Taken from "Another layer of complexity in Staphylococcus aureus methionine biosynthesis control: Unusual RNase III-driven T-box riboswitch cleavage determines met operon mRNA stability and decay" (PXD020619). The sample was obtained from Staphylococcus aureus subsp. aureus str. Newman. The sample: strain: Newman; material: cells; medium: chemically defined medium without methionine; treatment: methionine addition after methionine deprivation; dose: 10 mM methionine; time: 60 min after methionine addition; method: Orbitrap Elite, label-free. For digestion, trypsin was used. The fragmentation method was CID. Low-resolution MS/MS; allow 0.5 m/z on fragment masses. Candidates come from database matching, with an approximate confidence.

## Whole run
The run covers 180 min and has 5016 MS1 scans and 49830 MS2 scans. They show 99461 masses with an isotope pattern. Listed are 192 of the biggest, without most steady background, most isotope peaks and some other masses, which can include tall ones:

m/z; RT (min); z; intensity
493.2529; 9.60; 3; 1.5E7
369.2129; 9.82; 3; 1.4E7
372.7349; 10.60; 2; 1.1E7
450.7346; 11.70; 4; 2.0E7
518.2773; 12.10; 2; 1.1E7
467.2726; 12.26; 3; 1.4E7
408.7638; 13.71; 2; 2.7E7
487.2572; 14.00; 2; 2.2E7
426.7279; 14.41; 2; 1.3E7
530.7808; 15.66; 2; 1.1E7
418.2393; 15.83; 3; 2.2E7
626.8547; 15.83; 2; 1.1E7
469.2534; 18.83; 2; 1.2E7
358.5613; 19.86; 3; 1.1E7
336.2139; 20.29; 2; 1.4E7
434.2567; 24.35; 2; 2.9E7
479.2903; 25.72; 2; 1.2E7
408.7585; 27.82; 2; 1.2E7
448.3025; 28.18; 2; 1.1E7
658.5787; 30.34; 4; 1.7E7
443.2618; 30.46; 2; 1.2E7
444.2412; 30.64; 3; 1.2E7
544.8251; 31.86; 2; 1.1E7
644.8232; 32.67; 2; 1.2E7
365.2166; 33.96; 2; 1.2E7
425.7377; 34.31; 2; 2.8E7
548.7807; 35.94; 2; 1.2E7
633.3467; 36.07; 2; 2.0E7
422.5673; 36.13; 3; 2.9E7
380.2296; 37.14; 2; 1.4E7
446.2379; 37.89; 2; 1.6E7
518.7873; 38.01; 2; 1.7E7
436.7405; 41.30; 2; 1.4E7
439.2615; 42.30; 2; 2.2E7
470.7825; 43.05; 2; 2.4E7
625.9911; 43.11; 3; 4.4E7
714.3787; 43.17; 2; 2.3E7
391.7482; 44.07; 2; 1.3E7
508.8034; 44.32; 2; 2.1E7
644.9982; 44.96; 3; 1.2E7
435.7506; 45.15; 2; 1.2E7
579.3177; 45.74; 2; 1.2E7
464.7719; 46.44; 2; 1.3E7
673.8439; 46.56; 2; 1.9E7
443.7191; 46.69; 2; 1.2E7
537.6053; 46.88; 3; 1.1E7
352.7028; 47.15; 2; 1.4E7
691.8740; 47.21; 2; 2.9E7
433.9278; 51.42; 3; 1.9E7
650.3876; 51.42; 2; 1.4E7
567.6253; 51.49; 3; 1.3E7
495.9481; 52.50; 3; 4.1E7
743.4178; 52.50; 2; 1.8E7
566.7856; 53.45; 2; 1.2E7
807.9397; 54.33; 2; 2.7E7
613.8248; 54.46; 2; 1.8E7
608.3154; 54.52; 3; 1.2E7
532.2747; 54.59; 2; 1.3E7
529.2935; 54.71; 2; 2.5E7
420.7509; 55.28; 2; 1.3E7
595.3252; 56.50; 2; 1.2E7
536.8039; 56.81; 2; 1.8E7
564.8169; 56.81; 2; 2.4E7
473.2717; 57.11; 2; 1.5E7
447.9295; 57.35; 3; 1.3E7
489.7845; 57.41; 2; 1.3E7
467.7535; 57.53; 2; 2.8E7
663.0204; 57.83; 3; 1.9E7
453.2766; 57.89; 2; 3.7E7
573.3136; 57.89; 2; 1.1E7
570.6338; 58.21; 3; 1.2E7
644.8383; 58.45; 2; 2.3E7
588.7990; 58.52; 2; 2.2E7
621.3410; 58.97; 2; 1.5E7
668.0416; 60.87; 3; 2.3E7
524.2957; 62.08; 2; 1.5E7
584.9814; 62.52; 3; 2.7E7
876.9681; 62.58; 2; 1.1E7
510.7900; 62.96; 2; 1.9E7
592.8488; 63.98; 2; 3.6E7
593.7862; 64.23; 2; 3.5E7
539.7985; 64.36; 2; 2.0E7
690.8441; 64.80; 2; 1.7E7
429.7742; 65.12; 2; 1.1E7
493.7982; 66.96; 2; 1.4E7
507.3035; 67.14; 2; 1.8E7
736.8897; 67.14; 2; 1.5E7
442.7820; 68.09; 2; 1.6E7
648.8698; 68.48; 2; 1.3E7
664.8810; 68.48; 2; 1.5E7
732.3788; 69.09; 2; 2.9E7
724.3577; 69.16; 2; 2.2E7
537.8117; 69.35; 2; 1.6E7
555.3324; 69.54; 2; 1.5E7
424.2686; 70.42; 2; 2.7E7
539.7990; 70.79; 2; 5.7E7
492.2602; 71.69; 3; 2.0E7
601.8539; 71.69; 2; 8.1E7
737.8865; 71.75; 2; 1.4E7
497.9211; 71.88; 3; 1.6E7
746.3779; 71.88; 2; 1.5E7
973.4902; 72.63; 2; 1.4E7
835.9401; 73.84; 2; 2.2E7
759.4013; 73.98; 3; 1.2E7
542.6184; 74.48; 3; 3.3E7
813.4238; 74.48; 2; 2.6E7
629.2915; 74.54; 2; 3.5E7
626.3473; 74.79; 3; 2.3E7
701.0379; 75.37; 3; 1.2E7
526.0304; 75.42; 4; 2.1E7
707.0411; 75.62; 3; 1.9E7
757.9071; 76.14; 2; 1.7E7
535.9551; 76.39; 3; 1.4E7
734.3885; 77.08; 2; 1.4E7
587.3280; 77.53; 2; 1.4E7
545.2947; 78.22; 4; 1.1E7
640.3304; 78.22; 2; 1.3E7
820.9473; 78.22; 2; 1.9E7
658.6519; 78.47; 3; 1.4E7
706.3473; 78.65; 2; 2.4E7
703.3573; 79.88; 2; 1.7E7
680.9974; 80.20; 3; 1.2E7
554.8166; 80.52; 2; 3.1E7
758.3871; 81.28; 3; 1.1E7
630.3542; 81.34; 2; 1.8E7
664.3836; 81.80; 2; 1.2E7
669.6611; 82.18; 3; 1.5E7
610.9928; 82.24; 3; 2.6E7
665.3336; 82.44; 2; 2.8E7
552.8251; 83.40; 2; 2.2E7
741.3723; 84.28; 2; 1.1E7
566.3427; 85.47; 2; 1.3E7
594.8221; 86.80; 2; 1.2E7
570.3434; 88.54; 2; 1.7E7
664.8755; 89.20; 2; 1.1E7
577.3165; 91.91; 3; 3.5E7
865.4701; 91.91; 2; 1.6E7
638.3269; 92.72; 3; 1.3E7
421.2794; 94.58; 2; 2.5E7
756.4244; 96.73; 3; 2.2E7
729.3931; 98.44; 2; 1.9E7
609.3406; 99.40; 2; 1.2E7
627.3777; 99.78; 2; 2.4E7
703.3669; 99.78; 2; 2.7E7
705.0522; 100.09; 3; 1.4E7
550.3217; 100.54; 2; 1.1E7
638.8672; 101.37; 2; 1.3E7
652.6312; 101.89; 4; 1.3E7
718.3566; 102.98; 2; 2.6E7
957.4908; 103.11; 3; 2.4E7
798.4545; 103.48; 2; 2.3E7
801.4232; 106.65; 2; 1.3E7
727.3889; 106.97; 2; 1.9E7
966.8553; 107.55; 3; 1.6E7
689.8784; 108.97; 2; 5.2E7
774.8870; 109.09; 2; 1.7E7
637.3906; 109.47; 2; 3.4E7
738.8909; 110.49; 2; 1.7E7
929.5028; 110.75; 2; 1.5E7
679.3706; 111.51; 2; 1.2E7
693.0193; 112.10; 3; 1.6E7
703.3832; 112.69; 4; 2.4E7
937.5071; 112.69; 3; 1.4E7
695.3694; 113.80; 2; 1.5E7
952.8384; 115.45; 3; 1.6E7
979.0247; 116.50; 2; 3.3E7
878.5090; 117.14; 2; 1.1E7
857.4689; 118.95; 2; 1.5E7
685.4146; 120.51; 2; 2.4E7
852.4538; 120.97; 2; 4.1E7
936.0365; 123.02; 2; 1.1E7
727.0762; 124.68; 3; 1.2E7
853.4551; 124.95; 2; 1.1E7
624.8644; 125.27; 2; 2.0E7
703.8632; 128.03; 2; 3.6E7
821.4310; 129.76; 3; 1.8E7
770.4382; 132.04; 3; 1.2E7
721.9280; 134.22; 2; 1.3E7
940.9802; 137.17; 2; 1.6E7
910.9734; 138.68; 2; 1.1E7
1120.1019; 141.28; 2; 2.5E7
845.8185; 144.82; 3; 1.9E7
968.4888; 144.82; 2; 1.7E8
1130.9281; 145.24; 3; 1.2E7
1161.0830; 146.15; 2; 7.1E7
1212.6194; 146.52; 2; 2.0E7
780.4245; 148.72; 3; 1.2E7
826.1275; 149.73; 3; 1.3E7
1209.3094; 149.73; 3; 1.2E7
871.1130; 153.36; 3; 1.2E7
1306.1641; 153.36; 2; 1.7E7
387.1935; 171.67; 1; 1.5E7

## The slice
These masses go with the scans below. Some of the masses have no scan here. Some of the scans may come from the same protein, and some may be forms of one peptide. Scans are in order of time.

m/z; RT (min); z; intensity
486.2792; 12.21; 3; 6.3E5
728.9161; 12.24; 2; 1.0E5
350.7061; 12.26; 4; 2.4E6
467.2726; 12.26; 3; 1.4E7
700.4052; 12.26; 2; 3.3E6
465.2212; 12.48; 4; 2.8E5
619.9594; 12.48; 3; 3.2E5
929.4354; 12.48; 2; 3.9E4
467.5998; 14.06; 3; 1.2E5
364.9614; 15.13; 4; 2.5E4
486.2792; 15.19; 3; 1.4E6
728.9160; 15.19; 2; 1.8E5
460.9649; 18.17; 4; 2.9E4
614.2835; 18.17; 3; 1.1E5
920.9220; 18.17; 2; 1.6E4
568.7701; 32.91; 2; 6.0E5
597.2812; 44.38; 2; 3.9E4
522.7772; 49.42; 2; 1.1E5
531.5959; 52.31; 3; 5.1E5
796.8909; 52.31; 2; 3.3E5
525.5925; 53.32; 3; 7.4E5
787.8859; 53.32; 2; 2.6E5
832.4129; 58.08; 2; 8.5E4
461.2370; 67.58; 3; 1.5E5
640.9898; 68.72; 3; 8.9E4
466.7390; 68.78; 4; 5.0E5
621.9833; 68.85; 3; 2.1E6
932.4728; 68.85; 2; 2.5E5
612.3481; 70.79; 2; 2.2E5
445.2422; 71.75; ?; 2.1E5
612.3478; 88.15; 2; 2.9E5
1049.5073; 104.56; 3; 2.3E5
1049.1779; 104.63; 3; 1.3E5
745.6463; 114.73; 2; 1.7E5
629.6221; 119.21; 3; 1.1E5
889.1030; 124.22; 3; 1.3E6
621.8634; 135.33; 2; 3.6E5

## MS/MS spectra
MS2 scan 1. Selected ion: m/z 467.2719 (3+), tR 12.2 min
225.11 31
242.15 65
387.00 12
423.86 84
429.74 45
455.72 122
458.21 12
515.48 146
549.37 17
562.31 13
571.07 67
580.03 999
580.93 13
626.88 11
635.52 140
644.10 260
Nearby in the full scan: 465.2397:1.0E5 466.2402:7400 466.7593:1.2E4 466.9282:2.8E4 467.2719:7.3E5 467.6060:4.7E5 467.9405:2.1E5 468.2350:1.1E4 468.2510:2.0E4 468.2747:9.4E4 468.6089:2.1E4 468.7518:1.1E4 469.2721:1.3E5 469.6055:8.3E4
Fragment ions: 515.48 (y9 2+), 580.03 (y10 2+), 644.10 (y11 2+), 429.74 (y11 3+), 242.15 (b2), 455.72 (y8-H2O 2+), 571.07 (y10-H2O 2+), 225.11 (b2-NH3)
Sequence: IQETRPLSATKR
Confidence: near certain, 99%
Source protein: Small ribosomal subunit protein uS17 (rpsQ, A6QJ83)

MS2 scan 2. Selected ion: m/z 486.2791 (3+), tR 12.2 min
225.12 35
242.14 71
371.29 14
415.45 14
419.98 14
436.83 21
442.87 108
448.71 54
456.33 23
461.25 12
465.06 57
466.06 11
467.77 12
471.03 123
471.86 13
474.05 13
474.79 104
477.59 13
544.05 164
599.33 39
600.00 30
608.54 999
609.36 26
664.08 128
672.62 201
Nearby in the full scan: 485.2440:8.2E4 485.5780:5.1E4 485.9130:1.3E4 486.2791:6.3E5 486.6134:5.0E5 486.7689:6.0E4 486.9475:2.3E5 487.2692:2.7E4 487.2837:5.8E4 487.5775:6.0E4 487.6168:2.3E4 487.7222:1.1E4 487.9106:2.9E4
Compared with scan 1, this peptide measures about 57.02 Da heavier. The peaks in common include scan 1's b2. Shifted by that mass, divided by the ion's charge: scan 1's y9 2+ to 544.05, y10 2+ to 608.54, y11 2+ to 672.62, y11 3+ to 448.71.
Fragment ions: 544.05 (y9 2+), 608.54 (y10 2+), 672.62 (y11 2+), 448.71 (y11 3+), 242.14 (b2), 599.33 (y10-H2O 2+), 225.12 (b2-NH3)
Sequence: IQETRPLSATK[+57.0215]R
Confidence: likely, 70%
Also possible: none of these, long shot, 30%
Source protein: Small ribosomal subunit protein uS17 (rpsQ, A6QJ83), if the peptide is right

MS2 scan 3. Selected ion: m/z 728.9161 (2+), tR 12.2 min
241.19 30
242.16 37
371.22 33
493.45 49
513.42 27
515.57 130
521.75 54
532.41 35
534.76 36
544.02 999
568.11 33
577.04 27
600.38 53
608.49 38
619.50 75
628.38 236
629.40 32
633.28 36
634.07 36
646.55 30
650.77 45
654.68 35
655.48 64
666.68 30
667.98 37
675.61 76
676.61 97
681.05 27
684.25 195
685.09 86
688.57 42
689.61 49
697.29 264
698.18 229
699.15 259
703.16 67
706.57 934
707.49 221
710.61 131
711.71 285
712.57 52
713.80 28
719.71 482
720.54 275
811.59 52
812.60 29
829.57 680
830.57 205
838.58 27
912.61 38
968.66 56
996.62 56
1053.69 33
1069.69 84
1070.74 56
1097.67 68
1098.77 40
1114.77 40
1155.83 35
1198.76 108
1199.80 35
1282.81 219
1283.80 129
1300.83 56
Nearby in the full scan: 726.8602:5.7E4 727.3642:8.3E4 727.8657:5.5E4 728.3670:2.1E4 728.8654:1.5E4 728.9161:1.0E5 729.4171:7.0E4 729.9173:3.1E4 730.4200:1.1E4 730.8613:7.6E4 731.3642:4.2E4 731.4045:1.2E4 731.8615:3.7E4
Against scan 1, this peptide measures about 57.02 Da heavier. Shared peaks include that scan's b2. Moved by the same mass, divided by the ion's charge: scan 1's y9 2+ to 544.02, y10 2+ to 608.49.
Fragment ions: 532.41 (y4), 619.50 (y5), 829.57 (y7), 493.45 (y8 2+), 544.02 (y9 2+), 608.49 (y10 2+), 242.16 (b2), 371.22 (b3), 628.38 (b5), 838.58 (b7), 996.62 (b9), 1097.67 (b10), 1282.81 (b11), 811.59 (y7-H2O), 1198.76 (y10-NH3), 600.38 (a5), 1069.69 (y9-NH3 or a10), 719.71 (prec-H2O 2+), 629.40 (b5 13C), 830.57 (y7 13C), 1098.77 (b10 13C), 1199.80 (y10-NH3 13C), 1283.80 (b11 13C)
Sequence: IQETRPLSATK[+57.0215]R
Confidence: very likely, 90%
Source protein: Small ribosomal subunit protein uS17 (rpsQ, A6QJ83)

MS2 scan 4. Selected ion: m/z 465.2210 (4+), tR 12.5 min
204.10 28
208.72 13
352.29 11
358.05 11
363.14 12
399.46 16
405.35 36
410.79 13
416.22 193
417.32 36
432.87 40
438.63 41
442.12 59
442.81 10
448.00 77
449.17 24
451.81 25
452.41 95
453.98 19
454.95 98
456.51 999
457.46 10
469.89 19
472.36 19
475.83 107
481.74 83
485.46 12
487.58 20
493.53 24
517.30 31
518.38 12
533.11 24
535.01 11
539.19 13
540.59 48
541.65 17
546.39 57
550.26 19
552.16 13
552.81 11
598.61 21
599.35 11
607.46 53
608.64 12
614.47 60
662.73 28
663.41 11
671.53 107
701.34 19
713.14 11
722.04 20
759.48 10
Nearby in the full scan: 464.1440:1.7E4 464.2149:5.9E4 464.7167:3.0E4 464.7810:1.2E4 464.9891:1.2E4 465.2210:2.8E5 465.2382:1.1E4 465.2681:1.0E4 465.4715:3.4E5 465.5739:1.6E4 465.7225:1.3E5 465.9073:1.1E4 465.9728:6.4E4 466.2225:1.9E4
Fragment ions: 204.10 (y2), 416.22 (y4), 517.30 (y5), 607.46 (b10 2+), 671.53 (b11 2+), 481.74 (b12 3+), 454.95 (y12-H2O 3+), 475.83 (b12-H2O 3+), 417.32 (y4 13C), 518.38 (y5 13C)
Sequence: QDHPHAHYINQTPDGK
Confidence: near certain, 99%
Source protein: Uncharacterized protein SAV1921 (SAV1921, Q99SW6)

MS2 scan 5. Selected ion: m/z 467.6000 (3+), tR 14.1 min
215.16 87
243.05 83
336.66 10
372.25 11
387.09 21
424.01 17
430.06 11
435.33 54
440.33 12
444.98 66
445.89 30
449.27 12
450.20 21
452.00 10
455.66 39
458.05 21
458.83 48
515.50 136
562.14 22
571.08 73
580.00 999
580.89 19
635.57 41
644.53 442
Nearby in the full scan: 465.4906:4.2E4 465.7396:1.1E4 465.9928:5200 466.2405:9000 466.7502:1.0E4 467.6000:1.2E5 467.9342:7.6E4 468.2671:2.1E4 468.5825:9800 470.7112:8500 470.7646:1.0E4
Relative to scan 1, the neutral mass is about 0.98 Da heavier. Shared peaks include scan 1's y9 2+, y10 2+ and y11 2+.
Fragment ions: 562.14 (y5), 515.50 (y9 2+), 580.00 (y10 2+), 644.53 (y11 2+), 243.05 (b2), 215.16 (a2)
Sequence: IQ[+0.9840]ETRPLSATKR
Confidence: very likely, 90%
Source protein: Small ribosomal subunit protein uS17 (rpsQ, A6QJ83)

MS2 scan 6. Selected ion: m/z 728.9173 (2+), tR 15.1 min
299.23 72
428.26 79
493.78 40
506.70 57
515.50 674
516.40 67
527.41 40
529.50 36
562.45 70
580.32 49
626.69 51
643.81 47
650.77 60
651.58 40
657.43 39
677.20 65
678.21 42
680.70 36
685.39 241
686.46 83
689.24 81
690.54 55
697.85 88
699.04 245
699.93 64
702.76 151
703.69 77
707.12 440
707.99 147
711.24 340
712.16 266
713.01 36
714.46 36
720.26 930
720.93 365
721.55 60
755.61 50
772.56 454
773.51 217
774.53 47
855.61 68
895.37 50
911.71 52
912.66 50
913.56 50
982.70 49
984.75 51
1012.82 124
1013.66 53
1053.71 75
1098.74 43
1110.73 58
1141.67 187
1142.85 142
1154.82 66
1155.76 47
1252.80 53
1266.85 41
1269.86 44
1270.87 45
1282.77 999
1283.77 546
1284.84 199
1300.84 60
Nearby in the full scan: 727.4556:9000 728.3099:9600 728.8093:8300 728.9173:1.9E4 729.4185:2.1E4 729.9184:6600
Compared with scan 5, this peptide measures about 56.04 Da heavier. Shared peaks include that scan's y5 and y9 2+. Moved by the same mass: scan 5's b2 to 299.23.
Fragment ions: 562.45 (y5), 772.56 (y7), 515.50 (y9 2+), 299.23 (b2), 428.26 (b3), 685.39 (b5), 982.70 (b8), 1053.71 (b9), 1282.77 (b11), 1141.67 (y10-NH3), 720.26 (prec-H2O 2+), 686.46 (b5 13C), 773.51 (y7 13C), 1142.85 (y10-NH3 13C), 1283.77 (b11 13C)
Sequence: [+57.0215]-IQETRPLSATKR
Confidence: very likely, 90%
Source protein: Small ribosomal subunit protein uS17 (rpsQ, A6QJ83)

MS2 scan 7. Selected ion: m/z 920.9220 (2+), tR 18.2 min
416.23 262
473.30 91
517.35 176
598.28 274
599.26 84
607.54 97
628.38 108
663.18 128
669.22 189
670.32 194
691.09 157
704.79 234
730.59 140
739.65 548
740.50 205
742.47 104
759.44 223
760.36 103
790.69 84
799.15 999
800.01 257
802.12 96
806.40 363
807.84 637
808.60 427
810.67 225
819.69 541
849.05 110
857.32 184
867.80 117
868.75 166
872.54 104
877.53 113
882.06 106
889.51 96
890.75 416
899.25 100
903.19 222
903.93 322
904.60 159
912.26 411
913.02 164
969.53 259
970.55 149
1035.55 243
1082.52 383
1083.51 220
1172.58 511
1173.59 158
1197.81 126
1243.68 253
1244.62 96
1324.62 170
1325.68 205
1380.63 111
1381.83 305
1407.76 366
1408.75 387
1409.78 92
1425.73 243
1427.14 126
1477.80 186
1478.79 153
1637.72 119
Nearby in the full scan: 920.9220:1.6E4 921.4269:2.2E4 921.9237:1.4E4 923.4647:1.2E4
Fragment ions: 416.23 (y4), 517.35 (y5), 759.44 (y7), 872.54 (y8), 1035.55 (y9), 1172.58 (y10), 1243.68 (y11), 1380.63 (y12), 691.09 (y12 2+), 1477.80 (y13), 739.65 (y13 2+), 807.84 (y14 2+), 598.28 (b5), 669.22 (b6), 806.40 (b7), 969.53 (b8), 1082.52 (b9), 1324.62 (b11), 1425.73 (b12), 1637.72 (b14), 819.69 (b14 2+), 628.38 (y6-NH3), 742.47 (y7-NH3), 1407.76 (b12-H2O), 912.26 (prec-H2O 2+), 599.26 (b5 13C), 760.36 (y7 13C), 970.55 (b8 13C), 1083.51 (b9 13C), 1173.59 (y10 13C), 1244.62 (y11 13C), 1478.79 (y13 13C)
Sequence: [-17.0265]-QDHPHAHYINQTPDGK
Confidence: near certain, 99%
Source protein: Uncharacterized protein SAV1921 (SAV1921, Q99SW6)

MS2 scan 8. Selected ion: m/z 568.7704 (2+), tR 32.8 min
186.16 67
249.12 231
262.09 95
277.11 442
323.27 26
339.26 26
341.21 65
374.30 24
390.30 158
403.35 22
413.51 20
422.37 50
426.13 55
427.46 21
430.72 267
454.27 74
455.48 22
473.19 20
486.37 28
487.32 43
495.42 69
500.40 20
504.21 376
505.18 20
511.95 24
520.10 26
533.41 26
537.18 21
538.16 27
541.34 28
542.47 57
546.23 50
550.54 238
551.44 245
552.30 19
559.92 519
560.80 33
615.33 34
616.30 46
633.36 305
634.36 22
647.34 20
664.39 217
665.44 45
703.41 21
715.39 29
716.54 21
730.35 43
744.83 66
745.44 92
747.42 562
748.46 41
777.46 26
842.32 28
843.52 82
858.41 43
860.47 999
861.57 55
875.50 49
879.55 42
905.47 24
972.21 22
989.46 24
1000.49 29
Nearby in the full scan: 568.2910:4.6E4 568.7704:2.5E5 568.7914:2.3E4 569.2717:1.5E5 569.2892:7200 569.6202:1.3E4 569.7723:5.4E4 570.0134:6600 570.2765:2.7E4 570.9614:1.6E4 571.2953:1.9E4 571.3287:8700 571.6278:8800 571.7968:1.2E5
Fragment ions: 262.09 (y2), 504.21 (y4), 633.36 (y5), 747.42 (y6), 860.47 (y7), 430.72 (y7 2+), 989.46 (y8), 277.11 (b2), 875.50 (b7), 843.52 (y7-NH3), 858.41 (b7-NH3), 249.12 (a2), 390.30 (y3 or b3), 559.92 (prec-H2O 2+), 505.18 (y4 13C), 634.36 (y5 13C), 748.46 (y6 13C), 861.57 (y7 13C)
Sequence: FELNENQSR
Confidence: near certain, 99%
Source protein: Uncharacterized protein SAV1921 (SAV1921, Q99SW6)

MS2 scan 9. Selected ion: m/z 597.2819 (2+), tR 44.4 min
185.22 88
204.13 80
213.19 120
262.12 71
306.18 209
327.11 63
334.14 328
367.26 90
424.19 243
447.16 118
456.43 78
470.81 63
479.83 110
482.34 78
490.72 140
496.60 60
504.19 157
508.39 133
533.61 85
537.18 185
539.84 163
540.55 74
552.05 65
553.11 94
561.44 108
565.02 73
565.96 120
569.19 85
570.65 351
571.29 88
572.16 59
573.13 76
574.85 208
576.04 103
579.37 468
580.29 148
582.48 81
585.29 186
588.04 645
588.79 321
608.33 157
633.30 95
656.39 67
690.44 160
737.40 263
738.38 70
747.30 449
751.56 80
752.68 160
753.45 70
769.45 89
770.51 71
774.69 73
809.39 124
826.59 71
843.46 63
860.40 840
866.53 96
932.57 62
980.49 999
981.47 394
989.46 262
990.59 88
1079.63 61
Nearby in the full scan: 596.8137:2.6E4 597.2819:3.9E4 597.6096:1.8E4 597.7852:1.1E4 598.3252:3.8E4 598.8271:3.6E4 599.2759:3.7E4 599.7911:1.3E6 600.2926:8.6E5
Compared with scan 8, this peptide measures about 57.02 Da heavier. Shared peaks include that scan's y2, y4, y5, y6, y7 and y8. Moved by the same mass: that scan's b2 to 334.14, b7 to 932.57.
Fragment ions: 262.12 (y2), 504.19 (y4), 633.30 (y5), 747.30 (y6), 860.40 (y7), 989.46 (y8), 334.14 (b2), 447.16 (b3), 690.44 (b5), 932.57 (b7), 843.46 (y7-NH3), 306.18 (a2), 588.04 (prec-H2O 2+), 990.59 (y8 13C)
Sequence: [+57.0215]-FELNENQSR
Confidence: very likely, 85%
Also possible: none of these, long shot, 15%
Source protein: Uncharacterized protein SAV1921 (SAV1921, Q99SW6)

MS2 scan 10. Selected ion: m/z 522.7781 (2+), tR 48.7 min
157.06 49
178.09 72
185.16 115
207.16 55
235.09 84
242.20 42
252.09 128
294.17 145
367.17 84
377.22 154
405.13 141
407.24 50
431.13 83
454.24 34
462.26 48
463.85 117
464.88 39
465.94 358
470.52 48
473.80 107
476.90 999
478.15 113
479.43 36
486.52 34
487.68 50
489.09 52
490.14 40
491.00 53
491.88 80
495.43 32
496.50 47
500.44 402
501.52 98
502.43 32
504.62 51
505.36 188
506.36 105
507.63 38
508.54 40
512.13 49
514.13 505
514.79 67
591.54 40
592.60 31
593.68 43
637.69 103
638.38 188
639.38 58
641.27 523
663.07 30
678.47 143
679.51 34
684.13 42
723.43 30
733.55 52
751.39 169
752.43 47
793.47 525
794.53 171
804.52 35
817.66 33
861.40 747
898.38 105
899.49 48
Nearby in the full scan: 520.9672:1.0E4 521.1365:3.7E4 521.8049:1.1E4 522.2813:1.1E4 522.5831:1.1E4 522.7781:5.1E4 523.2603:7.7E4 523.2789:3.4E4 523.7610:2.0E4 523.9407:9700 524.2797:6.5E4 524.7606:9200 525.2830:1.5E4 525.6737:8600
Fragment ions: 294.17 (y2), 407.24 (y3), 678.47 (y6), 793.47 (y7), 465.94 (y8 2+), 252.09 (b2), 367.17 (b3), 454.24 (b4), 638.38 (b6), 751.39 (b7), 898.38 (b8), 235.09 (b2-NH3), 723.43 (a7), 514.13 (prec-H2O 2+), 639.38 (b6 13C), 679.51 (y6 13C), 752.43 (b7 13C), 794.53 (y7 13C), 899.49 (b8 13C)
Sequence: [+57.0215]-GHDSIAIFK
Confidence: toss-up, 45%
Also possible: GH[+57.0215]DSIAIFK, long shot, 30%; none of these, long shot, 25%
Too few site-determining ions to place the modification firmly.
Source protein: Uncharacterized protein SAV1921 (SAV1921, Q99SW6), if the peptide is right

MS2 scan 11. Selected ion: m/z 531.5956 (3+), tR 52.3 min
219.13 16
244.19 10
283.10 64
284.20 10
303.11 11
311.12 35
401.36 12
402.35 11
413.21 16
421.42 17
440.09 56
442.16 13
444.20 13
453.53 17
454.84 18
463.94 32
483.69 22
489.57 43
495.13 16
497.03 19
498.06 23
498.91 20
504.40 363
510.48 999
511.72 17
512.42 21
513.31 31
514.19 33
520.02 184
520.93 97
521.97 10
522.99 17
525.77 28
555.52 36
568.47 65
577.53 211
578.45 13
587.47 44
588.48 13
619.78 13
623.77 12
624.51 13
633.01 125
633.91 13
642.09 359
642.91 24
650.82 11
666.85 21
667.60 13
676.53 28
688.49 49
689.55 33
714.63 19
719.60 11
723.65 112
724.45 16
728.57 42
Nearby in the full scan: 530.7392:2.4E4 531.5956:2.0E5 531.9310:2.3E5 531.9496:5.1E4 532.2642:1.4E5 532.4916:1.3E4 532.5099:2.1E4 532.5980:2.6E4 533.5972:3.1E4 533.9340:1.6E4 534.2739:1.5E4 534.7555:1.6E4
Fragment ions: 587.47 (y5), 688.49 (y6), 463.94 (y8 2+), 577.53 (y10 2+), 642.09 (y11 2+), 723.65 (y12 2+), 311.12 (b2), 440.09 (b3), 513.31 (y4-NH3), 633.01 (y11-H2O 2+), 283.10 (a2), 588.48 (y5 13C)
Sequence: M[+15.9949]YELNTHTGEIIR
Confidence: near certain, 99%
Source protein: Uncharacterized protein SAV1921 (SAV1921, Q99SW6)

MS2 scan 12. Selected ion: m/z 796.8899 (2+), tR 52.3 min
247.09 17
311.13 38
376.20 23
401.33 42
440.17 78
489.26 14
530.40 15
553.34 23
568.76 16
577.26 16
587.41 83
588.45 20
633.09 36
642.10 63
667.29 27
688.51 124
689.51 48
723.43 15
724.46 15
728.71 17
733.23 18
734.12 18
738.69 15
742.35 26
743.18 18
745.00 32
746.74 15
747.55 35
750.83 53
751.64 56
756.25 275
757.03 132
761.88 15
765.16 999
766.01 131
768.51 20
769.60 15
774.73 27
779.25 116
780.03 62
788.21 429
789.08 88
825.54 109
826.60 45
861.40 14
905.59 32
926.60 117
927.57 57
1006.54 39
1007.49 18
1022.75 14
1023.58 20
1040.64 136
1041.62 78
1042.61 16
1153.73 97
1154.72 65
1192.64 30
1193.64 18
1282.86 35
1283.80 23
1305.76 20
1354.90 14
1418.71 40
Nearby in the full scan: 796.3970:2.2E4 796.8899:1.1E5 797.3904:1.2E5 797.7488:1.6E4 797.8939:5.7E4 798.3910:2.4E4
Same neutral mass as scan 11, at another charge and at about the same time. Recurring here: that scan's b2, b3, y5, y6 and y11 2+.
Fragment ions: 401.33 (y3), 530.40 (y4), 587.41 (y5), 688.51 (y6), 825.54 (y7), 926.60 (y8), 1040.64 (y9), 1153.73 (y10), 1282.86 (y11), 642.10 (y11 2+), 311.13 (b2), 440.17 (b3), 553.34 (b4), 667.29 (b5), 768.51 (b6), 905.59 (b7), 1006.54 (b8), 1192.64 (b10), 1418.71 (b12), 1023.58 (y9-NH3), 633.09 (y11-H2O 2+), 788.21 (prec-H2O 2+), 588.45 (y5 13C), 689.51 (y6 13C), 826.60 (y7 13C), 927.57 (y8 13C), 1007.49 (b8 13C), 1041.62 (y9 13C), 1154.72 (y10 13C), 1193.64 (b10 13C), 1283.80 (y11 13C)
Sequence: M[+15.9949]YELNTHTGEIIR
Confidence: near certain, 99%
Source protein: Uncharacterized protein SAV1921 (SAV1921, Q99SW6)

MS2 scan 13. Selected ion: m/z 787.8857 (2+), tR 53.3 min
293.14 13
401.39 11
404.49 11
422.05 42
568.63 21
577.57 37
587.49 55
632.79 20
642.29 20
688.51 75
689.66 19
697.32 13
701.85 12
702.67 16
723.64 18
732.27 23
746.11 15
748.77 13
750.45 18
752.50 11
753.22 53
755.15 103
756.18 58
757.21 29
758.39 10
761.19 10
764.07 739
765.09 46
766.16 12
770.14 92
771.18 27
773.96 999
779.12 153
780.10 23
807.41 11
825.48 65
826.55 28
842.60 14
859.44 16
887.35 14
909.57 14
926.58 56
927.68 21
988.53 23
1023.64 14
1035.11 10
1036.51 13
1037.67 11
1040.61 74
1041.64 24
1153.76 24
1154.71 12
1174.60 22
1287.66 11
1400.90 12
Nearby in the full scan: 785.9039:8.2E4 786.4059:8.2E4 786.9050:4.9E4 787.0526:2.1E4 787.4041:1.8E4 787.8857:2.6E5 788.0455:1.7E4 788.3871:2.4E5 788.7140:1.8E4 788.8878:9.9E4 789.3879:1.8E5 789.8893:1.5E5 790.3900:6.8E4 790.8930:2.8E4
Against scan 11, this peptide measures about 18.01 Da lighter. The peaks in common include scan 11's y5, y6 and y10 2+.
Fragment ions: 401.39 (y3), 587.49 (y5), 688.51 (y6), 825.48 (y7), 926.58 (y8), 1040.61 (y9), 1153.76 (y10), 577.57 (y10 2+), 750.45 (b6), 988.53 (b8), 1174.60 (b10), 1287.66 (b11), 732.27 (b6-H2O), 779.12 (prec-H2O 2+), 689.66 (y6 13C), 826.55 (y7 13C), 927.68 (y8 13C), 1041.64 (y9 13C), 1154.71 (y10 13C)
Sequence: M[+15.9949]YE[-18.0106]LNTHTGEIIR
Confidence: very likely, 90%
Source protein: Uncharacterized protein SAV1921 (SAV1921, Q99SW6)

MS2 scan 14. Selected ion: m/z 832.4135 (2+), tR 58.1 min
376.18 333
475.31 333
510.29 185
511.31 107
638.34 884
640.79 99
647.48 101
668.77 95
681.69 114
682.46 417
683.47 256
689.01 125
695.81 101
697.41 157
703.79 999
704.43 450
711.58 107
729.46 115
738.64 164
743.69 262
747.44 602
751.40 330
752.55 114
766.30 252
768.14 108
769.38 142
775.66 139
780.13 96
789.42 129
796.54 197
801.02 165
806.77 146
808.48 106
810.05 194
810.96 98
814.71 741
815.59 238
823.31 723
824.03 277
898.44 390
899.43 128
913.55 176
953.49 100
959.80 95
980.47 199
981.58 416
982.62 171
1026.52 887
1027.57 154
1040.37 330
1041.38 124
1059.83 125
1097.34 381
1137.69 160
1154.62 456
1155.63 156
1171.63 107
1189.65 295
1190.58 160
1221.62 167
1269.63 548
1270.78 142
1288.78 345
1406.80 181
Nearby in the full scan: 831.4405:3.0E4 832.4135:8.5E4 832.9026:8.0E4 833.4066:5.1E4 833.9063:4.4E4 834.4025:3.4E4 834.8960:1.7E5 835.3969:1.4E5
Fragment ions: 376.18 (y3), 475.31 (y4), 751.40 (y6), 898.44 (y7), 1026.52 (y8), 1154.62 (y9), 1269.63 (y10), 1406.80 (y11), 703.79 (y11 2+), 747.44 (y12 2+), 510.29 (b4), 766.30 (b6), 913.55 (b7), 1189.65 (b9), 1288.78 (b10), 1171.63 (b9-H2O), 638.34 (y5 or b5), 823.31 (prec-H2O 2+), 752.55 (y6 13C), 899.43 (y7 13C), 1027.57 (y8 13C), 1155.63 (y9 13C), 1190.58 (b9 13C), 1270.78 (y10 13C)
Sequence: [+57.0215]-LSHDQQFLYVSNR
Confidence: likely, 70%
Also possible: none of these, long shot, 30%
Source protein: Uncharacterized protein SAV1921 (SAV1921, Q99SW6), if the peptide is right

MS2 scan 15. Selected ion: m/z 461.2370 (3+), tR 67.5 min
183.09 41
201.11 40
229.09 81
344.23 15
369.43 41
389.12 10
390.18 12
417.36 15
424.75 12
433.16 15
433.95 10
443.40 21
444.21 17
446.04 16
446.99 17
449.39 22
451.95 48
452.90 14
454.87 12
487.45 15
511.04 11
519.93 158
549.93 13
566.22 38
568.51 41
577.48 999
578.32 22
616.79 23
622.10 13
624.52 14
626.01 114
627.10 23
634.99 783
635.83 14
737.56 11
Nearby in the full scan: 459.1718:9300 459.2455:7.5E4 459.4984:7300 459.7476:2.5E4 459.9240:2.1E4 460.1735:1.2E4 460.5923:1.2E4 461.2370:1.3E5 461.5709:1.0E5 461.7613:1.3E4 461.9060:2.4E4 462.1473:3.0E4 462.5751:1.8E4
Fragment ions: 369.43 (y6 2+), 519.93 (y9 2+), 577.48 (y10 2+), 634.99 (y11 2+), 229.09 (b2), 568.51 (y10-H2O 2+), 626.01 (y11-H2O 2+), 201.11 (a2)
Sequence: IDDN[+0.9840]GELHLLNK
Confidence: very likely, 95%
Source protein: Uncharacterized protein SAV1921 (SAV1921, Q99SW6)

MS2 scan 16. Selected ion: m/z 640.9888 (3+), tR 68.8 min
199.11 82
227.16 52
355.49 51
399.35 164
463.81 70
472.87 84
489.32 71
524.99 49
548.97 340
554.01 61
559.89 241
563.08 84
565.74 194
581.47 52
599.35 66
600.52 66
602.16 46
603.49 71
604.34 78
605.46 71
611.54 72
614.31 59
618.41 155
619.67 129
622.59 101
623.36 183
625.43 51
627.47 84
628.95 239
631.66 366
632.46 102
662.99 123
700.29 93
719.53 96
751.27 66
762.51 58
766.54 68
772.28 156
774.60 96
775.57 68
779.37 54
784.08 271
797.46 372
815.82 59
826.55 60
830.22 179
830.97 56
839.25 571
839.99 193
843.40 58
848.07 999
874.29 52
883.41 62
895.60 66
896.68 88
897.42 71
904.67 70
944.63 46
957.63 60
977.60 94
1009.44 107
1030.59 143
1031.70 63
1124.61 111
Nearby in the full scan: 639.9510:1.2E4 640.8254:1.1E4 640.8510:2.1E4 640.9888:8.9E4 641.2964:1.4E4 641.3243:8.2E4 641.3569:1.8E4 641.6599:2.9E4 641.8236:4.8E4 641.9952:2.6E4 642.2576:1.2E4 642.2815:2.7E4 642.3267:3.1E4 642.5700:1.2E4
Fragment ions: 599.35 (y5), 700.29 (y6), 797.46 (y7), 399.35 (y7 2+), 944.63 (y8), 472.87 (y8 2+), 627.47 (y10 2+), 662.99 (y11 2+), 719.53 (y12 2+), 784.08 (y13 2+), 848.07 (y14 2+), 565.74 (y14 3+), 904.67 (y15 2+), 227.16 (b2), 977.60 (b8), 489.32 (b8 2+), 1124.61 (b9), 563.08 (b9 2+), 611.54 (b10 2+), 779.37 (y7-H2O), 618.41 (y10-H2O 2+), 199.11 (a2)
Sequence: LIQELAH[+57.0215]DFPTGTHER
Confidence: toss-up, 60%
Also possible: LIQELAHD[+57.0215]FPTGTHER, long shot, 15%; none of these, long shot, 25%
Too few site-determining ions to place the modification firmly.
Source protein: Uncharacterized protein SAV1921 (SAV1921, Q99SW6), if the peptide is right

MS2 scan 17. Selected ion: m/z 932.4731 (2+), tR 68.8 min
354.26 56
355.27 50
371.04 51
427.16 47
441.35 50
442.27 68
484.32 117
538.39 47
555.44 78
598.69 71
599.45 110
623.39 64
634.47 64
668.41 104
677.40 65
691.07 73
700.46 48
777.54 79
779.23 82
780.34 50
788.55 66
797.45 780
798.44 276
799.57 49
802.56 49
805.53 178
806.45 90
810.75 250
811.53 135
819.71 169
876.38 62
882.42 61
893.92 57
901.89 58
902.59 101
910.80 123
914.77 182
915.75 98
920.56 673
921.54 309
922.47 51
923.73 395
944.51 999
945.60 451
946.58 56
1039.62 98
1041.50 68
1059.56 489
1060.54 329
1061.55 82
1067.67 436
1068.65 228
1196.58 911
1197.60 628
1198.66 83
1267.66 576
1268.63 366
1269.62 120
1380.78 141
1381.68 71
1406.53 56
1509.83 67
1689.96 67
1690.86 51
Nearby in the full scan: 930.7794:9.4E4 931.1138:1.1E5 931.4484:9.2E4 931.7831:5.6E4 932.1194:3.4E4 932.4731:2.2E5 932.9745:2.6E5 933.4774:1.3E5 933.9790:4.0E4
Fragment ions: 441.35 (y3), 599.45 (y5), 700.46 (y6), 797.45 (y7), 944.51 (y8), 1059.56 (y9), 1196.58 (y10), 1267.66 (y11), 634.47 (y11 2+), 1380.78 (y12), 691.07 (y12 2+), 1509.83 (y13), 819.71 (y14 2+), 355.27 (b3), 484.32 (b4), 668.41 (b6), 805.53 (b7), 920.56 (b8), 1067.67 (b9), 1689.96 (b15), 1041.50 (y9-H2O), 788.55 (b7-NH3), 902.59 (b8-H2O), 777.54 (a7), 1039.62 (a9), 923.73 (prec-H2O 2+), 798.44 (y7 13C), 806.45 (b7 13C), 921.54 (b8 13C), 945.60 (y8 13C), 1060.54 (y9 13C), 1068.65 (b9 13C), 1197.60 (y10 13C), 1268.63 (y11 13C), 1381.68 (y12 13C), 1690.86 (b15 13C)
Sequence: LIQELAHDFPTGTHER
Confidence: near certain, 99%
Source protein: Uncharacterized protein SAV1921 (SAV1921, Q99SW6)

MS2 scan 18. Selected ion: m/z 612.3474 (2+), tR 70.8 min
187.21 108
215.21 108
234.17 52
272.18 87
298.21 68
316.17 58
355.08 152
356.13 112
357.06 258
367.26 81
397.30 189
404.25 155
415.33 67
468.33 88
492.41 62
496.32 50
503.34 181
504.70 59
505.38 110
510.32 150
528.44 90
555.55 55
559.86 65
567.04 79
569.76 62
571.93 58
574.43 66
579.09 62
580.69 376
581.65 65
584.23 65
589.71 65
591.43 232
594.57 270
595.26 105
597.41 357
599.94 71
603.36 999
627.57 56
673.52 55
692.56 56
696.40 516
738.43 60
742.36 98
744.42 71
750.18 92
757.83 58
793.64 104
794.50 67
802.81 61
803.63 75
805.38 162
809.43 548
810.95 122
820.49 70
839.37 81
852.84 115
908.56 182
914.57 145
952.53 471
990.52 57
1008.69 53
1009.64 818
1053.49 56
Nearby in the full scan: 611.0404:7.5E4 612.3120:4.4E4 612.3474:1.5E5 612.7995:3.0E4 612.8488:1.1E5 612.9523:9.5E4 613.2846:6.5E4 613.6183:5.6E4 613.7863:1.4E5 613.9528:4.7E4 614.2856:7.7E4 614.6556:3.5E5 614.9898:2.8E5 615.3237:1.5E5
Fragment ions: 367.26 (y2), 468.33 (y3), 597.41 (y4), 696.40 (y5), 809.43 (y6), 908.56 (y7), 1009.64 (y8), 505.38 (y8 2+), 215.21 (b2), 316.17 (b3), 415.33 (b4), 528.44 (b5), 627.57 (b6), 298.21 (b3-H2O), 397.30 (b4-H2O), 510.32 (b5-H2O), 738.43 (b7-H2O), 187.21 (a2), 603.36 (prec-H2O 2+)
Sequence: TITVLVETYK[+57.0215]
Confidence: long shot, 35%
Also possible: TITVLVE[+57.0215]TYK, long shot, 15%; none of these, toss-up, 50%
Too few site-determining ions to place the modification firmly.
Source protein: Small ribosomal subunit protein uS17 (rpsQ, A6QJ83), if the peptide is right

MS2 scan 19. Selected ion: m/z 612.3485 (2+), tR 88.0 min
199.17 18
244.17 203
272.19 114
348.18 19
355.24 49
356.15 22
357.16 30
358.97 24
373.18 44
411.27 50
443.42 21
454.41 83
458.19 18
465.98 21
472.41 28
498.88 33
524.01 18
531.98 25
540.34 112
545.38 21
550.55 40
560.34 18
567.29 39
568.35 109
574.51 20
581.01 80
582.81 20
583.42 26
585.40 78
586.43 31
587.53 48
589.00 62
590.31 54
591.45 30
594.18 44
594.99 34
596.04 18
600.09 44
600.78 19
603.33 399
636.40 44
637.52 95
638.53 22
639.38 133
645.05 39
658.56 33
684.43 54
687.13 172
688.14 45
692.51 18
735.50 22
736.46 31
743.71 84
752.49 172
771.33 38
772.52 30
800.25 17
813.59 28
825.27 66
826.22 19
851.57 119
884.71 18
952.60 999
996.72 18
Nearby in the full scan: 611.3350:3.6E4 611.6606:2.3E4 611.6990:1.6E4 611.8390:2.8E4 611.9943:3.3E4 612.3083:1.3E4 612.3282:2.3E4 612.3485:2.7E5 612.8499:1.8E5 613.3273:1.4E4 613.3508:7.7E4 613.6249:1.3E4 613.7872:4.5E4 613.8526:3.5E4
Fragment ions: 411.27 (y3), 540.34 (y4), 639.38 (y5), 752.49 (y6), 851.57 (y7), 952.60 (y8), 272.19 (b2), 373.18 (b3), 472.41 (b4), 585.40 (b5), 684.43 (b6), 813.59 (b7), 735.50 (y6-NH3), 355.24 (b3-H2O), 454.41 (b4-H2O), 568.35 (b5-NH3), 244.17 (a2), 603.33 (prec-H2O 2+), 586.43 (b5 13C)
Sequence: [+57.0215]-TITVLVETYK
Confidence: toss-up, 55%
Also possible: none of these, toss-up, 45%
Source protein: Small ribosomal subunit protein uS17 (rpsQ, A6QJ83), if the peptide is right

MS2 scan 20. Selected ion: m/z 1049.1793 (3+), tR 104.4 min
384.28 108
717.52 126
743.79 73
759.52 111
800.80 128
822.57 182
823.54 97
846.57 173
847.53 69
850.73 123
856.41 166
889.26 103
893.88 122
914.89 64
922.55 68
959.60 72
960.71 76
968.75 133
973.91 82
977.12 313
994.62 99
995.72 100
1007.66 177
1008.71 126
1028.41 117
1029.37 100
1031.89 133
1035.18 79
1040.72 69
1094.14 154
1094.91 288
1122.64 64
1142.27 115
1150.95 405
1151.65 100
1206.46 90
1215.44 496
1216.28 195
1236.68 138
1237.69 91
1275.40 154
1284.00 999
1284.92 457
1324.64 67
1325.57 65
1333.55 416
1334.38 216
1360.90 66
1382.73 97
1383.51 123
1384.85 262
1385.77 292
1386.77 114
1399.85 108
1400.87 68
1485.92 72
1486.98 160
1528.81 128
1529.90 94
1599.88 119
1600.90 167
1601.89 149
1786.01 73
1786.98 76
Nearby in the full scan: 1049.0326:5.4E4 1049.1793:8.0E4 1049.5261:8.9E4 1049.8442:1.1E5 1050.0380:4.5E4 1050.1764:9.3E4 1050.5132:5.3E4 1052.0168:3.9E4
Fragment ions: 822.57 (y6), 1007.66 (y8), 1122.64 (y9), 1236.68 (y10), 1399.85 (y11), 1528.81 (y12), 1599.88 (y13), 1786.01 (y15), 893.88 (y15 2+), 1094.14 (y19 2+), 1150.95 (y20 2+), 1215.44 (y21 2+), 1284.00 (y22 2+), 856.41 (y22 3+), 1333.55 (y23 2+), 889.26 (y23 3+), 922.55 (y24 3+), 717.52 (b6), 846.57 (b7), 959.60 (b8), 1360.90 (b12), 1600.90 (b15-NH3), 800.80 (y13 2+ or b15-H2O 2+), 1382.73 (y11-NH3 or y24 2+), 823.54 (y6 13C), 847.53 (b7 13C), 1008.71 (y8 13C), 1237.69 (y10 13C), 1400.87 (y11 13C), 1529.90 (y12 13C), 1601.89 (b15-NH3 13C), 1786.98 (y15 13C)
Sequence: FAYVVHELSNTVSVAEYNDGKFEELER
Confidence: near certain, 99%
Source protein: Uncharacterized protein SAV1921 (SAV1921, Q99SW6)

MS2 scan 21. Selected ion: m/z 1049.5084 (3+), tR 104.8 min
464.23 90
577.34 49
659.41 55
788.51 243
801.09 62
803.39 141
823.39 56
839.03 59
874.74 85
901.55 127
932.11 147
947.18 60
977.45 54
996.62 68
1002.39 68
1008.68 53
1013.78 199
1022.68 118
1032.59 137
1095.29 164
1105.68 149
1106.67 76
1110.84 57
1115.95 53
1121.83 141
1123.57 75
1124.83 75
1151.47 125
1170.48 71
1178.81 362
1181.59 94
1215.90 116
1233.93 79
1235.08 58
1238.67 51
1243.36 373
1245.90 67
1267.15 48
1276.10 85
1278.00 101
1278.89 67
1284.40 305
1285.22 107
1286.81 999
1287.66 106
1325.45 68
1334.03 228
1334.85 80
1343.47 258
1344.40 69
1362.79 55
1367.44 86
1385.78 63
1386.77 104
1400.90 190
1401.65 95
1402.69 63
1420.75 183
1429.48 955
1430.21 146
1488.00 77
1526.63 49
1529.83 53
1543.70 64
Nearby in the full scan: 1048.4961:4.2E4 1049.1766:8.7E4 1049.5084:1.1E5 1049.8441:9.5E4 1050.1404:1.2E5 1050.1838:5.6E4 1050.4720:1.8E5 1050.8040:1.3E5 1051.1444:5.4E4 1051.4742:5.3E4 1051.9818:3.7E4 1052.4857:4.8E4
Fragment ions: no ion series assigned
Sequence: unidentified

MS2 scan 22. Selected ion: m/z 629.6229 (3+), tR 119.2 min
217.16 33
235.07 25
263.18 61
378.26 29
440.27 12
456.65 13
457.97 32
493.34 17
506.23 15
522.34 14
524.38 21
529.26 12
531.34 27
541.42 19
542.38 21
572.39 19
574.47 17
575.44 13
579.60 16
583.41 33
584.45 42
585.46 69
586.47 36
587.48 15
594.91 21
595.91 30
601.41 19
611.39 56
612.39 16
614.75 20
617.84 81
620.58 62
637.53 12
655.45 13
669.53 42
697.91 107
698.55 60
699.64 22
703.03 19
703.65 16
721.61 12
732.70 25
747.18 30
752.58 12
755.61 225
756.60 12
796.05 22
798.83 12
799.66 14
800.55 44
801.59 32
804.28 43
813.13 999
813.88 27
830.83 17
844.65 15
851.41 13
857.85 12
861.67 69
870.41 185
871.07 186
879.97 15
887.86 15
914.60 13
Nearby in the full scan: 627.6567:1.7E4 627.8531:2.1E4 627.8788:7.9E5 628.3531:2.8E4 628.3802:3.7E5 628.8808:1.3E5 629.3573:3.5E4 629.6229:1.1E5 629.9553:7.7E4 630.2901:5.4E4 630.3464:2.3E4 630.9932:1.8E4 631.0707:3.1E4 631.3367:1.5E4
Fragment ions: 457.97 (y7 2+), 531.34 (y8 2+), 595.91 (y9 2+), 669.53 (y10 2+), 755.61 (y12 2+), 813.13 (y13 2+), 870.41 (y14 2+), 263.18 (b2), 378.26 (b3), 871.07 (b14 2+), 235.07 (a2)
Sequence: FDDN[+0.9840]GFEFYKESLFK
Confidence: near certain, 98%
Source protein: Uncharacterized protein SAV1921 (SAV1921, Q99SW6)

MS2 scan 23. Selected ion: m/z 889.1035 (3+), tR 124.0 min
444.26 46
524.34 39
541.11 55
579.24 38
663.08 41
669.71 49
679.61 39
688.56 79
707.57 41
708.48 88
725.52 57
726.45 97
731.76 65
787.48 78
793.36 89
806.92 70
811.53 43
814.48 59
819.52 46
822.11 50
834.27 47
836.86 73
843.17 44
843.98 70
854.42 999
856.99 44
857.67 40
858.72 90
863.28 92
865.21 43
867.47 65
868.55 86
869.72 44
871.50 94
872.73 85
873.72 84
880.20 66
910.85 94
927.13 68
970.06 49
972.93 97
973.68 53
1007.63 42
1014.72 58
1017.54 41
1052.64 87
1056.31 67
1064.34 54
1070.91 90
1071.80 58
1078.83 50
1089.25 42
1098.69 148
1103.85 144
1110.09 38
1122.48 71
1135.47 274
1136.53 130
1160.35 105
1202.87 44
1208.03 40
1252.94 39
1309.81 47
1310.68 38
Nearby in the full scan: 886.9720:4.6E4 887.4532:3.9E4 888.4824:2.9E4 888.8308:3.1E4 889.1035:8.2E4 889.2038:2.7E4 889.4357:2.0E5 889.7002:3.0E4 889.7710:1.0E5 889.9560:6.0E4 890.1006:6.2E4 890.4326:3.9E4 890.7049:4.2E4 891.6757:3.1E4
Fragment ions: 854.42 (y15 2+), 910.85 (y16 2+), 793.36 (b14 2+), 726.45 (b7-H2O), 1135.47 (b21-H2O 2+)
Sequence: SKETGKITLC[+57.0215]DNTHVASEGVC[+57.0215]VIF
Confidence: toss-up, 50%
Also possible: none of these, toss-up, 50%
Source protein: a variant or close relative of Uncharacterized protein SAV1921 (SAV1921, Q99SW6), if the peptide is right

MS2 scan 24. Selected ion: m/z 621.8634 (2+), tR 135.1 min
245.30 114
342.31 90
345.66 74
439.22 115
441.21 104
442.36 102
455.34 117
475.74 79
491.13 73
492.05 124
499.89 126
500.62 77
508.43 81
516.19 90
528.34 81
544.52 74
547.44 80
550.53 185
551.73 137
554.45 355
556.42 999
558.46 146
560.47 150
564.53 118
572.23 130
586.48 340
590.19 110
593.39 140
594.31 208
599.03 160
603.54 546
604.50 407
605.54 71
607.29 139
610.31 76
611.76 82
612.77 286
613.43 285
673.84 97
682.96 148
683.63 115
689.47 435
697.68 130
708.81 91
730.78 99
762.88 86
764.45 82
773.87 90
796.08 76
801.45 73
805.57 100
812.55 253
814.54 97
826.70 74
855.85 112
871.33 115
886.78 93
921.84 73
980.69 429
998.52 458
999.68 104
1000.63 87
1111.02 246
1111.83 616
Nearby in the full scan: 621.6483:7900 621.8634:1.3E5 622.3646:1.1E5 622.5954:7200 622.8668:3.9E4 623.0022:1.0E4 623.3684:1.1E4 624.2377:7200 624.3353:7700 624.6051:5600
Fragment ions: 245.30 (y2), 560.47 (y5), 689.47 (y6), 342.31 (b3), 455.34 (b4), 554.45 (b5), 683.63 (b6), 812.55 (b7), 998.52 (b9), 1111.83 (b10), 980.69 (b9-H2O), 999.68 (b9 13C)
Sequence: LVEIVEESVII
Confidence: toss-up, 50%
Also possible: IVEIVEESVII, toss-up, 50%
These differ only by I and L, which have the same mass.
Source protein: Small ribosomal subunit protein uS17 (rpsQ, A6QJ83)

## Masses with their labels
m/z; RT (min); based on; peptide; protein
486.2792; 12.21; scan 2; IQETRPLSATK[+57.0215]R (uncertain); rpsQ, if the peptide is right
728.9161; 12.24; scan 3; IQETRPLSATK[+57.0215]R; rpsQ
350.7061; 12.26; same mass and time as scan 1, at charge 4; IQETRPLSATKR; rpsQ
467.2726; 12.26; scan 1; IQETRPLSATKR; rpsQ
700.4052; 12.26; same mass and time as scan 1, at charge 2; IQETRPLSATKR; rpsQ
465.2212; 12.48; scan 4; QDHPHAHYINQTPDGK; SAV1921
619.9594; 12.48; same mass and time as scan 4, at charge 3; QDHPHAHYINQTPDGK; SAV1921
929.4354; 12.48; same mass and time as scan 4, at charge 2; QDHPHAHYINQTPDGK; SAV1921
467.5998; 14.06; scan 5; IQ[+0.9840]ETRPLSATKR; rpsQ
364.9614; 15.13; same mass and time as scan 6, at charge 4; [+57.0215]-IQETRPLSATKR; rpsQ
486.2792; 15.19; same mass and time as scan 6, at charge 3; [+57.0215]-IQETRPLSATKR; rpsQ
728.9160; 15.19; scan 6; [+57.0215]-IQETRPLSATKR; rpsQ
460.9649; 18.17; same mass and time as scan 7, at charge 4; [-17.0265]-QDHPHAHYINQTPDGK; SAV1921
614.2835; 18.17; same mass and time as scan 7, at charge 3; [-17.0265]-QDHPHAHYINQTPDGK; SAV1921
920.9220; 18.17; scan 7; [-17.0265]-QDHPHAHYINQTPDGK; SAV1921
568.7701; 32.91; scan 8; FELNENQSR; SAV1921
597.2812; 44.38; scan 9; [+57.0215]-FELNENQSR; SAV1921
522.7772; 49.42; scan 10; [+57.0215]-GHDSIAIFK (only a guess); SAV1921, if the peptide is right
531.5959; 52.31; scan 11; M[+15.9949]YELNTHTGEIIR; SAV1921
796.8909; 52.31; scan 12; M[+15.9949]YELNTHTGEIIR; SAV1921
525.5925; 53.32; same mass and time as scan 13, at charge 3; M[+15.9949]YE[-18.0106]LNTHTGEIIR; SAV1921
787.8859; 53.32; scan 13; M[+15.9949]YE[-18.0106]LNTHTGEIIR; SAV1921
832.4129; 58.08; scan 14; [+57.0215]-LSHDQQFLYVSNR (uncertain); SAV1921, if the peptide is right
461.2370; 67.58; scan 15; IDDN[+0.9840]GELHLLNK; SAV1921
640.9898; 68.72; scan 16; LIQELAH[+57.0215]DFPTGTHER (uncertain); SAV1921, if the peptide is right
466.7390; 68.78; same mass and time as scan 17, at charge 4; LIQELAHDFPTGTHER; SAV1921
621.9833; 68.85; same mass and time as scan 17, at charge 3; LIQELAHDFPTGTHER; SAV1921
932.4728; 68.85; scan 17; LIQELAHDFPTGTHER; SAV1921
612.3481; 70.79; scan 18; TITVLVETYK[+57.0215] (only a guess); rpsQ, if the peptide is right
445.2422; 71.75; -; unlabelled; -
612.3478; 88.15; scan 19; [+57.0215]-TITVLVETYK (uncertain); rpsQ, if the peptide is right
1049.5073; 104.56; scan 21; unlabelled; -
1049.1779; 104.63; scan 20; FAYVVHELSNTVSVAEYNDGKFEELER; SAV1921
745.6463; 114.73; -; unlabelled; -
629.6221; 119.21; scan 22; FDDN[+0.9840]GFEFYKESLFK; SAV1921
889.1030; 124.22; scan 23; SKETGKITLC[+57.0215]DNTHVASEGVC[+57.0215]VIF (only a guess); a variant or close relative of SAV1921, if the peptide is right
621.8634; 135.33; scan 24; LVEIVEESVII (I or L uncertain); rpsQ

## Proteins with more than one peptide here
- Scans 1, 3, 5, 6 and 24: 2 peptides of Small ribosomal subunit protein uS17 (rpsQ, A6QJ83). These scans cover residues 63-74 and 77-87 of its 87 residues. Scans 2, 18 and 19 may belong here too.
- Scans 4, 7, 8, 9, 11, 12, 13, 15, 17, 20 and 22: 7 peptides of Uncharacterized protein SAV1921 (SAV1921, Q99SW6). These scans cover residues 20-28, 68-79, 112-156, 173-187 and 203-229 of its 342 residues. Scans 10, 14, 16 and 23 may belong here too.